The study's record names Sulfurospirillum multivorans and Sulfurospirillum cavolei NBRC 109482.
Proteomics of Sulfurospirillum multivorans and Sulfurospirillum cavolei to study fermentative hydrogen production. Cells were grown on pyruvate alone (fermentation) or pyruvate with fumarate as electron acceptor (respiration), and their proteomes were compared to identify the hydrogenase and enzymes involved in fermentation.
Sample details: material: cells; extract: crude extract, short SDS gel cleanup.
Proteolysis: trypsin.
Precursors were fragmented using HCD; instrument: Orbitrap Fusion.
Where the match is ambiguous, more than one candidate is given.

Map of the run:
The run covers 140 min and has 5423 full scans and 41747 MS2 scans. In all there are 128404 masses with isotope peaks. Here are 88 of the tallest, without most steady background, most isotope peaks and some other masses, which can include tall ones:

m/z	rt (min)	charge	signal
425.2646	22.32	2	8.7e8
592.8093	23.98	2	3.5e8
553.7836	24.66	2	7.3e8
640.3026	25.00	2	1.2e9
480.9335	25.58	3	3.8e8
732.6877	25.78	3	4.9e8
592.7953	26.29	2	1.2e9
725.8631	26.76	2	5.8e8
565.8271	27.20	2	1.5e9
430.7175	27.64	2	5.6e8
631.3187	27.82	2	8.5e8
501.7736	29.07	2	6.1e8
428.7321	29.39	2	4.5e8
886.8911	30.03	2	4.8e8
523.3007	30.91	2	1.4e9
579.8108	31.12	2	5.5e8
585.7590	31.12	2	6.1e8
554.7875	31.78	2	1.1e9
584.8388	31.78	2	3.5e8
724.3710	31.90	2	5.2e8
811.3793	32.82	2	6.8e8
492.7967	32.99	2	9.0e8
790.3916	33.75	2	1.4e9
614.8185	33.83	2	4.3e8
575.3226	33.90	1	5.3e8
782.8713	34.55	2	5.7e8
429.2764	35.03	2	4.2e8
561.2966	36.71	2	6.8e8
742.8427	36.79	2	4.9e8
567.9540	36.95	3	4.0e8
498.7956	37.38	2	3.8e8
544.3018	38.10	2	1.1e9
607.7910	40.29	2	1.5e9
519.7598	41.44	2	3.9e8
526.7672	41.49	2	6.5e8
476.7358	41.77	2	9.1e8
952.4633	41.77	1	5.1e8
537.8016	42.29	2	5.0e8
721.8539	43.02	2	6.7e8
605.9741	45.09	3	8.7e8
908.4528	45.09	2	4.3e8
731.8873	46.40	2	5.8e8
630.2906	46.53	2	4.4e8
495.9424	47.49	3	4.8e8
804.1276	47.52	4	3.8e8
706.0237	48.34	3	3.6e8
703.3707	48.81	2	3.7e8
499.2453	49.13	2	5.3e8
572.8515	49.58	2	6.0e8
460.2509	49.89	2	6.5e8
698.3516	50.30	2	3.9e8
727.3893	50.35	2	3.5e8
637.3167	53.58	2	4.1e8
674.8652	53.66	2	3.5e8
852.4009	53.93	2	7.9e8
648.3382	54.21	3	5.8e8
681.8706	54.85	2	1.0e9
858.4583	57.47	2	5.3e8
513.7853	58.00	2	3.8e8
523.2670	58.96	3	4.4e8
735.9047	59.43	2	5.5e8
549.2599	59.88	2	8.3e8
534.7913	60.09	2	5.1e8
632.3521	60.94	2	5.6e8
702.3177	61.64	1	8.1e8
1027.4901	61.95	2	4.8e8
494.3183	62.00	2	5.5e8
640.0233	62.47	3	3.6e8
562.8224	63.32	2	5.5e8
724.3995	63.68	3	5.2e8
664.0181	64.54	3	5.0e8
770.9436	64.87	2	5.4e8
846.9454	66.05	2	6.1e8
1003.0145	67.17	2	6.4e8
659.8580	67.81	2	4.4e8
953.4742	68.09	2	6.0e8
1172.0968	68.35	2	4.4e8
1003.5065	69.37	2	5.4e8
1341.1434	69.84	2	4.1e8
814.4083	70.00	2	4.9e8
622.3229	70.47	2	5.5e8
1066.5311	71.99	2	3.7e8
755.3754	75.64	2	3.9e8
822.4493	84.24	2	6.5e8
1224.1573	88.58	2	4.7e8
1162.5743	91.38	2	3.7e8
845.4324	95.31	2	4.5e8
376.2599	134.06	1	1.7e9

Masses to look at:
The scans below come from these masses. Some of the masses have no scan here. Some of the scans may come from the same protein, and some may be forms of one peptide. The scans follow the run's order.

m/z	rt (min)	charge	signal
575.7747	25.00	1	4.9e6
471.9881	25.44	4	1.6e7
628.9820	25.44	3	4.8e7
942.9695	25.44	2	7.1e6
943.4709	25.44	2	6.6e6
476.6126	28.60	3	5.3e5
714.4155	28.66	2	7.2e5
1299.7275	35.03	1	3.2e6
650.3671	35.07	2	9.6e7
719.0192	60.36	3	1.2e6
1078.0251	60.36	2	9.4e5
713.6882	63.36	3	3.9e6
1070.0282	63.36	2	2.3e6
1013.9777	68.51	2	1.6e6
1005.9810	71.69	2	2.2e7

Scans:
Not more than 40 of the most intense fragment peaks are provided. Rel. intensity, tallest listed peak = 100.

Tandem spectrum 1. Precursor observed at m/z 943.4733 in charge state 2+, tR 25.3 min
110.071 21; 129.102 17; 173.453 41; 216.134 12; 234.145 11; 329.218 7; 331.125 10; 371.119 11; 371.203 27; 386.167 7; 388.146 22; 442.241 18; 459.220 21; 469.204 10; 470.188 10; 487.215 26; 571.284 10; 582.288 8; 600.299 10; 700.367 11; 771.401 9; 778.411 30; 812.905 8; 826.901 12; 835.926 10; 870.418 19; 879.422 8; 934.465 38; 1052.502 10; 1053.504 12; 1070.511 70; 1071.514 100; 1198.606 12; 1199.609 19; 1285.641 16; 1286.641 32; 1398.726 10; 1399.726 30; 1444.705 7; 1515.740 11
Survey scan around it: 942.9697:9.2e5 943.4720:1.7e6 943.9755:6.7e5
Candidate: TNDGVLSKPSDTVEAHSK at M+1
Chance of being right: 0.99
Competing matches: none close
What each peak is:
immonium H	110.071
y1-H2O	129.102
y2-H2O	216.134
y2	234.145
int LSK	329.218
b3	331.125
b4-NH3	371.119
y3	371.203
int NDGV	386.167
b4	388.146
y4	442.241
a5	459.220
b5-H2O	469.204
b5-NH3	470.188
b5	487.215
y5	571.284
b6-H2O	582.288
b6	600.299
y7	771.401
y10-H2O	1052.502
y10-H2O M+1	1053.504
y10	1070.511
y10 M+1	1071.514
y11	1198.606
y11 M+1	1199.609
y12	1285.641
y12 M+1	1286.641
y13	1398.726
y13 M+1	1399.726

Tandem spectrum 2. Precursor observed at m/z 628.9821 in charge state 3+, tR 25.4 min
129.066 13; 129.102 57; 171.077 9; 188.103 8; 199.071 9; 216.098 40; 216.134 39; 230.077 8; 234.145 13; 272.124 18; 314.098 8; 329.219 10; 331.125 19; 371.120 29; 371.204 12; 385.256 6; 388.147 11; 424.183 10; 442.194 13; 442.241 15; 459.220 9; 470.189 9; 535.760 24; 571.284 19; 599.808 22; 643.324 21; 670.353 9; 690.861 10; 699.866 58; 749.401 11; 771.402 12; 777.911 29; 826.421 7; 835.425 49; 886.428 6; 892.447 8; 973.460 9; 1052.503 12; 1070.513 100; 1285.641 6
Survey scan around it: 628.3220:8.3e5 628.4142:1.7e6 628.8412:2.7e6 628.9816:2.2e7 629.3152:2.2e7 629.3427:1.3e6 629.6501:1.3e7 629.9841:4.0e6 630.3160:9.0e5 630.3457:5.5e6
Candidate: TNDGVLSKPSDTVEAHSK
Chance of being right: 0.99
Competing matches: none close
What each peak is:
y1-H2O	129.102
a2	188.103
b2-NH3	199.071
b2	216.098
y2-H2O	216.134
int ND	230.077
y2	234.145
int DGV	272.124
b3-NH3	314.098
int LSK	329.219
b3	331.125
b4-NH3	371.120
y3	371.204
b4	388.147
y4	442.241
b5-NH3	470.189
y10++	535.760
y5	571.284
y11++	599.808
y12++	643.324
y6	670.353
y13-H2O++	690.861
y13++	699.866
y14++	749.401
y7	771.402
y15++	777.911
y16-H2O++	826.421
y16++	835.425
y8	886.428
y17++	892.447
y9	973.460
y10-H2O	1052.503
y10	1070.513
y12	1285.641

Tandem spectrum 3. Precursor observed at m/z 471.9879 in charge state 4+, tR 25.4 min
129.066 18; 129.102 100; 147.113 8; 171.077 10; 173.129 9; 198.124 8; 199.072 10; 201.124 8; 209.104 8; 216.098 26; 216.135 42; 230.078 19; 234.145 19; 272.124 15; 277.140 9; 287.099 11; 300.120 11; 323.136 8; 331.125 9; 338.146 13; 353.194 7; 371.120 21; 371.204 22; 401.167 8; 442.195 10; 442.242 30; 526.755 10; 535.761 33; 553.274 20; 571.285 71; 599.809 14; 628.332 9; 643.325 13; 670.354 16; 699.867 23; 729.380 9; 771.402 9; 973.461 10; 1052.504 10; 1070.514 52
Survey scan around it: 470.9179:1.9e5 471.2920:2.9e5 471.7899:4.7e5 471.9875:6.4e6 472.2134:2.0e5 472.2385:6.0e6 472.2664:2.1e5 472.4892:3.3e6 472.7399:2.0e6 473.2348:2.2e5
Same neutral mass as scan 2, in a different charge state and at about the same time. The peaks in common include that scan's y6, y7, y9, y10, y10++, y11++, y12++ and y13++.
Candidate: TNDGVLSKPSDTVEAHSK
Chance of being right: 0.99
Competing matches: none close
What each peak is:
y1-H2O	129.102
y1	147.113
int LS-CO	173.129
b2-NH3	199.072
int LS	201.124
int AH	209.104
b2	216.098
y2-H2O	216.135
int ND	230.078
y2	234.145
int DGV	272.124
y5-H2O++	277.140
int NDG	287.099
int PSD	300.120
b3	331.125
int EAH	338.146
y3-H2O	353.194
b4-NH3	371.120
y3	371.204
int PSDT	401.167
y4	442.242
y10-H2O++	526.755
y10++	535.761
y5-H2O	553.274
y5	571.285
y11++	599.809
y12++	643.325
y6	670.354
y13++	699.867
y7	771.402
y9	973.461
y10-H2O	1052.504
y10	1070.514

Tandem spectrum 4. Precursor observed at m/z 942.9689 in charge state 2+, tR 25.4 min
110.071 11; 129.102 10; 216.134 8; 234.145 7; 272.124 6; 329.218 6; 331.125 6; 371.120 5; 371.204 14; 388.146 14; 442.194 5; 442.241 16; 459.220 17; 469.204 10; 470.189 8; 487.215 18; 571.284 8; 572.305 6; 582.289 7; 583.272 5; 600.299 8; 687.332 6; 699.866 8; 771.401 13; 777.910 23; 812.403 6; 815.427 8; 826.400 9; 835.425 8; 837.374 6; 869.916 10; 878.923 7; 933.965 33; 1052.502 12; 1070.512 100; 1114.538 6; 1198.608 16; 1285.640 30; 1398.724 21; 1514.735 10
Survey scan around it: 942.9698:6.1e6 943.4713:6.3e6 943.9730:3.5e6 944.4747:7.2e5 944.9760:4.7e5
The same neutral mass as scan 3, in a different charge state and at about the same time. Recurring here: that scan's b3, y2, y3, y4, y5, y7, y10 and y13++.
Candidate: TNDGVLSKPSDTVEAHSK
Chance of being right: 0.99
Competing matches: none close
What each peak is:
immonium H	110.071
y1-H2O	129.102
y2-H2O	216.134
y2	234.145
int DGV	272.124
int LSK	329.218
b3	331.125
b4-NH3	371.120
y3	371.204
b4	388.146
y4	442.241
a5	459.220
b5-H2O	469.204
b5-NH3	470.189
b5	487.215
y5	571.284
a6	572.305
b6-H2O	582.289
b6-NH3	583.272
b6	600.299
b7	687.332
y13++	699.866
y7	771.401
y15++	777.910
b8	815.427
b16++	826.400
y16++	835.425
b17++	869.916
precursor-H2O++	933.965
y10-H2O	1052.502
y10	1070.512
b11	1114.538
y11	1198.608
y12	1285.640
y13	1398.724
b15	1514.735

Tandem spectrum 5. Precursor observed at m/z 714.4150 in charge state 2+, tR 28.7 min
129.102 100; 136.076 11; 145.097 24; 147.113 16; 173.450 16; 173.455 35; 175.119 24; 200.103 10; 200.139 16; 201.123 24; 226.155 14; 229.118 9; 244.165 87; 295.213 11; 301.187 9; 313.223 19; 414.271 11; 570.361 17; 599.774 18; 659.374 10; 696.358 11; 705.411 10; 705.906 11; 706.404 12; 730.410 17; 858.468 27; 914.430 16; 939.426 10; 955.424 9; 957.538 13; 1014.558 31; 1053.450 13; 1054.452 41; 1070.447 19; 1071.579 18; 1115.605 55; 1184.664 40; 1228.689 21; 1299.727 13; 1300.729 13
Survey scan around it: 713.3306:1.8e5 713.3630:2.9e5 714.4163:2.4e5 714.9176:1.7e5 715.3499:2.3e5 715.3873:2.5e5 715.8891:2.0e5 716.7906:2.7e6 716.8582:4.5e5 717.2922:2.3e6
Candidate: KAITGVQATSNLPK
Chance of being right: 0.99
Competing matches: none close
What each peak is:
y1-H2O	129.102
y1	147.113
int QA	200.103
b2	200.139
y2-H2O	226.155
y2	244.165
b3-H2O	295.213
b3	313.223
b4	414.271
b6	570.361
y6	659.374
precursor-H2O++	705.411
precursor-NH3++	705.906
precursor-NH3++ M+1	706.404
y7	730.410
y8	858.468
b10	957.538
y10	1014.558
b11	1071.579
y11	1115.605
b12	1184.664
y12	1228.689
y13	1299.727
y13 M+1	1300.729

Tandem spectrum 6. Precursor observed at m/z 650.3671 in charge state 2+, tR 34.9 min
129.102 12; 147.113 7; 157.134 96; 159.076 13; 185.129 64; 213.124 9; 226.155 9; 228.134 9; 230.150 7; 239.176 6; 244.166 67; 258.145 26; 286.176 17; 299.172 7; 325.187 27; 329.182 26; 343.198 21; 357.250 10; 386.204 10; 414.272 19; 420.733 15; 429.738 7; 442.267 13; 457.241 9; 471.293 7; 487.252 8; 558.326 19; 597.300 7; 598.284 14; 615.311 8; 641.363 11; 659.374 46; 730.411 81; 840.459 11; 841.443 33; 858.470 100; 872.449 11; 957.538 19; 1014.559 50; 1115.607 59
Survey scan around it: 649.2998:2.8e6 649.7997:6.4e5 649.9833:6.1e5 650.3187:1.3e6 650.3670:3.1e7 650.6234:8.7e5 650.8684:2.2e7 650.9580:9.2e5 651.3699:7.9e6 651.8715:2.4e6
Relative to scan 5, the neutral mass is about 128.10 Da lighter. Shared peaks include that scan's y1, y2, y6, y7, y8, y10 and y11. Shifted by that mass: scan 5's b3 to 185.129 (b2 here), b4 to 286.176 (b3 here), b6 to 442.267 (b5 here).
Candidate: AITGVQATSNLPK
Chance of being right: 0.99
Competing matches: none close
What each peak is:
y1-H2O	129.102
y1	147.113
a2	157.134
int TG	159.076
b2	185.129
y2-H2O	226.155
int VQ	228.134
y2	244.166
int TGV	258.145
b3	286.176
int VQA	299.172
b4-H2O	325.187
b4	343.198
y3	357.250
int TGVQ	386.204
a5	414.272
y8-H2O++	420.733
y8++	429.738
b5	442.267
y4	471.293
y5	558.326
b7	641.363
y6	659.374
y7	730.411
y8-H2O	840.459
y8-NH3	841.443
y8	858.470
y9	957.538
y10	1014.559
y11	1115.607

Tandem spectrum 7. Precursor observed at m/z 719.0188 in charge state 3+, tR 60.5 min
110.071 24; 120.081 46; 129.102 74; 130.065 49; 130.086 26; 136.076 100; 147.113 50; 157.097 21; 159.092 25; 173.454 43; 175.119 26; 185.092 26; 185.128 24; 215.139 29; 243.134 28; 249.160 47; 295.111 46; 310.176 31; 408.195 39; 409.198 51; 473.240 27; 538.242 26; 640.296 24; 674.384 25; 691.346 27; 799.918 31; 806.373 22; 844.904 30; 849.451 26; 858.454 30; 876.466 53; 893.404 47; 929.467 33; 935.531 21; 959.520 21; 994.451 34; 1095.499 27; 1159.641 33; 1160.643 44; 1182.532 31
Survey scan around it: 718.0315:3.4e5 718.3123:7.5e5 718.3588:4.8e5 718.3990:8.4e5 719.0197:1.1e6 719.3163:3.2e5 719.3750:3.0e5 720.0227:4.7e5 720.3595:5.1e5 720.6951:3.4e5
Candidate: KIM[Oxidation]LTWSPSTTSDFAYYK
Chance of being right: 0.99
Competing matches: none close
What each peak is:
immonium F	120.081
y1-H2O	129.102
y1-NH3	130.086
immonium Y	136.076
y1	147.113
int SP-CO	157.097
immonium W	159.092
int SP	185.092
int LT	215.139
y2	310.176
y3	473.240
y11++	640.296
y5	691.346
y6	806.373
b7-H2O	858.454
b7	876.466
y7	893.404
y8	994.451
y9	1095.499
y10	1182.532

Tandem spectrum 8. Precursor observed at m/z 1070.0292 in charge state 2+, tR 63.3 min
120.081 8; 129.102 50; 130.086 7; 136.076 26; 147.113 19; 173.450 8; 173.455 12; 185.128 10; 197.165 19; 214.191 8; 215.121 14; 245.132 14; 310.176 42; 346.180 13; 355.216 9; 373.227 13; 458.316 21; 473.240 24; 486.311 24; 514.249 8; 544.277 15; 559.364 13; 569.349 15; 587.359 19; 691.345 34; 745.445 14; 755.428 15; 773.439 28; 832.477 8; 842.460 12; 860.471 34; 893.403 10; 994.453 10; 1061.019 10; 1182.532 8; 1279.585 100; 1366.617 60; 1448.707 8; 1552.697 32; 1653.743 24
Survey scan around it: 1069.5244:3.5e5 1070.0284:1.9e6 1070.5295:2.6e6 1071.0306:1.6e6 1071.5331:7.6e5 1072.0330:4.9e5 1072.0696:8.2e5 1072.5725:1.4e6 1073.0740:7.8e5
Relative to scan 7, the neutral mass is about 15.99 Da lighter. The peaks in common include that scan's y1, y2, y3, y5, y7, y8 and y10. Moved by the same mass: scan 7's b7 to 860.471.
Candidate: KIMLTWSPSTTSDFAYYK
Chance of being right: 0.99
Competing matches: none close
What each peak is:
immonium F	120.081
y1-H2O	129.102
y1-NH3	130.086
immonium Y	136.076
y1	147.113
a2	214.191
int IM	245.132
y2	310.176
int MLT	346.180
b3-H2O	355.216
b3	373.227
a4	458.316
y3	473.240
b4	486.311
y4	544.277
a5	559.364
b5-H2O	569.349
b5	587.359
y5	691.345
a6	745.445
b6-H2O	755.428
b6	773.439
a7	832.477
b7-H2O	842.460
b7	860.471
y7	893.403
y8	994.453
precursor-H2O++	1061.019
y10	1182.532
y11	1279.585
y12	1366.617
b13	1448.707
y13	1552.697
y14	1653.743

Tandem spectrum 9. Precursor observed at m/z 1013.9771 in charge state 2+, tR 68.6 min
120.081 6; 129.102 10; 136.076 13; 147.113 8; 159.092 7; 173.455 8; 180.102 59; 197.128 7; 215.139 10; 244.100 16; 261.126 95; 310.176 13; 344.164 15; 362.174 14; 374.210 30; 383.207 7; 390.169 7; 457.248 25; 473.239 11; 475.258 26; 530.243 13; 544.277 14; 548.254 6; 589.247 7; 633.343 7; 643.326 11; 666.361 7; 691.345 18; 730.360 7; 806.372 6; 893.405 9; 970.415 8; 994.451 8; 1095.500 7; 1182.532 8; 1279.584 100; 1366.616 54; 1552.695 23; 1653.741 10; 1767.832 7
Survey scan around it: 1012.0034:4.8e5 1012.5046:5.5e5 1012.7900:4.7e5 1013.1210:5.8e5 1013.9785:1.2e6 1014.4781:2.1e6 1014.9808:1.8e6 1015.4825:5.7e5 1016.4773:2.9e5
Relative to scan 7, the neutral mass is about 128.09 Da lighter. Shared peaks include scan 7's y2, y3, y5, y6, y7, y8, y9 and y10.
Candidate: IM[Oxidation]LTWSPSTTSDFAYYK
Chance of being right: 0.99
Competing matches: none close
What each peak is:
immonium F	120.081
y1-H2O	129.102
immonium Y	136.076
y1	147.113
immonium W	159.092
b2-CH4SO	197.128
int LT	215.139
b2	261.126
y2	310.176
int M[Oxidation]LT-H2O	344.164
int M[Oxidation]LT	362.174
b3	374.210
b4-H2O	457.248
y3	473.239
b4	475.258
y4	544.277
y9++	548.254
int PSTTSD	589.247
b5-H2O	643.326
y5	691.345
b6-H2O	730.360
y6	806.372
y7	893.405
y8	994.451
y9	1095.500
y10	1182.532
y11	1279.584
y12	1366.616
y13	1552.695
y14	1653.741

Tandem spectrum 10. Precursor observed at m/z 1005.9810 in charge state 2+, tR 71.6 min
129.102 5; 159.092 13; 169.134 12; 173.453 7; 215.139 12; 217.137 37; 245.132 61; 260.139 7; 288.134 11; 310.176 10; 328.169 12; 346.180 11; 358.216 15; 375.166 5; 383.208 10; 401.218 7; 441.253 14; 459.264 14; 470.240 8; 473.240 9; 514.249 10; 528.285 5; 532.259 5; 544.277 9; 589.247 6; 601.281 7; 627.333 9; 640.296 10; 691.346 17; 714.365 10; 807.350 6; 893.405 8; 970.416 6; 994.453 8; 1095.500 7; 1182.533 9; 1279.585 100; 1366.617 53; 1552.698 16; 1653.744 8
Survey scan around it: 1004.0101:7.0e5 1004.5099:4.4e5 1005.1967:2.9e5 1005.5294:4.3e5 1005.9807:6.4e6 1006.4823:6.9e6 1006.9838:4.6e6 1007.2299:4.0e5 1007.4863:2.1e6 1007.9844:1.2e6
Compared with scan 9, this peptide measures about 15.99 Da lighter. Recurring here: scan 9's y7, y8, y9, y10, y11, y12, y13 and y14. Moved by the same mass: scan 9's b2 to 245.132, b3 to 358.216, b4 to 459.264.
Candidate: IMLTWSPSTTSDFAYYK
Chance of being right: 0.99
Competing matches: none close
What each peak is:
y1-H2O	129.102
immonium W	159.092
int LT	215.139
a2	217.137
b2	245.132
int TW-CO	260.139
int TW	288.134
y2	310.176
int MLT-H2O	328.169
int MLT	346.180
b3	358.216
int TWS	375.166
int LTW-H2O	383.208
int LTW	401.218
b4-H2O	441.253
b4	459.264
y3	473.240
int MLTW	532.259
y4	544.277
int PSTTSD	589.247
b5-H2O	627.333
y11++	640.296
y5	691.346
b6-H2O	714.365
y7	893.405
y8	994.453
y9	1095.500
y10	1182.533
y11	1279.585
y12	1366.617
y13	1552.698
y14	1653.744

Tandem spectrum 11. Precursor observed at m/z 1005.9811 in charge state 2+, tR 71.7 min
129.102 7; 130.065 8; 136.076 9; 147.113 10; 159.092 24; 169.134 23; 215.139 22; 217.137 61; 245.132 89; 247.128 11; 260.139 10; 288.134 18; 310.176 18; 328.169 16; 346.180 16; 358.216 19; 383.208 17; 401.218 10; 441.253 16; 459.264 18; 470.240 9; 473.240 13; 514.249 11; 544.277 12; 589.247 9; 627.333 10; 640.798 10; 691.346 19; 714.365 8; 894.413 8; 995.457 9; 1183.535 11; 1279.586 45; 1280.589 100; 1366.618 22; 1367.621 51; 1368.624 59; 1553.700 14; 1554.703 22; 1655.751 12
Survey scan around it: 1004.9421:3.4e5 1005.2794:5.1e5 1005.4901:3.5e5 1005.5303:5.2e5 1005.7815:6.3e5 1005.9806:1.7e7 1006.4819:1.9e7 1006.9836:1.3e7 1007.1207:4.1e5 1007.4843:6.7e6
The same precursor as scan 10 and at about the same time. Shared peaks include that scan's b3, b4, y2, y3, y4, y5, y11 and y12.
Candidate: IMLTWSPSTTSDFAYYK
Chance of being right: 0.99
Competing matches: none close
What each peak is:
y1-H2O	129.102
immonium Y	136.076
y1	147.113
immonium W	159.092
int LT	215.139
a2	217.137
b2	245.132
int TW-CO	260.139
int TW	288.134
y2	310.176
int MLT-H2O	328.169
int MLT	346.180
b3	358.216
int LTW-H2O	383.208
int LTW	401.218
b4-H2O	441.253
b4	459.264
y3	473.240
y4	544.277
int PSTTSD	589.247
b5-H2O	627.333
y5	691.346
b6-H2O	714.365
y11	1279.586
y12	1366.618

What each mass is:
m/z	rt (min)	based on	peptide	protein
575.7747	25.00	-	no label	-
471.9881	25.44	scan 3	TNDGVLSKPSDTVEAHSK	Fibronectin domain-containing lipoprotein (A0AA86AM29)
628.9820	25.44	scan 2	TNDGVLSKPSDTVEAHSK	Fibronectin domain-containing lipoprotein (A0AA86AM29)
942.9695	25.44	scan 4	TNDGVLSKPSDTVEAHSK	Fibronectin domain-containing lipoprotein (A0AA86AM29)
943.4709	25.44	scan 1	TNDGVLSKPSDTVEAHSK at M+1	Fibronectin domain-containing lipoprotein (A0AA86AM29)
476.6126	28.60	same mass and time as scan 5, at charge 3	KAITGVQATSNLPK	Fibronectin domain-containing lipoprotein (A0AA86AM29)
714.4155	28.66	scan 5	KAITGVQATSNLPK	Fibronectin domain-containing lipoprotein (A0AA86AM29)
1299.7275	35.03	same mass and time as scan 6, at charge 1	AITGVQATSNLPK	Fibronectin domain-containing lipoprotein (A0AA86AM29)
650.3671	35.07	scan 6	AITGVQATSNLPK	Fibronectin domain-containing lipoprotein (A0AA86AM29)
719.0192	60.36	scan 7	KIM[Oxidation]LTWSPSTTSDFAYYK	Fibronectin domain-containing lipoprotein (A0AA86AM29)
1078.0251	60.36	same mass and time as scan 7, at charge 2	KIM[Oxidation]LTWSPSTTSDFAYYK	Fibronectin domain-containing lipoprotein (A0AA86AM29)
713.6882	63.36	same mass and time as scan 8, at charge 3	KIMLTWSPSTTSDFAYYK	Fibronectin domain-containing lipoprotein (A0AA86AM29)
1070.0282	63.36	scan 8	KIMLTWSPSTTSDFAYYK	Fibronectin domain-containing lipoprotein (A0AA86AM29)
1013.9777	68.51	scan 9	IM[Oxidation]LTWSPSTTSDFAYYK	Fibronectin domain-containing lipoprotein (A0AA86AM29)
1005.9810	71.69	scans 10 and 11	IMLTWSPSTTSDFAYYK	Fibronectin domain-containing lipoprotein (A0AA86AM29)

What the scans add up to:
- Scans 1, 2, 3, 4, 5, 6, 7, 8, 9, 10 and 11: 5 peptides of Fibronectin domain-containing lipoprotein (SMUL_0845, A0AA86AM29). These scans cover residues 199-216 and 220-251 of its 403 residues.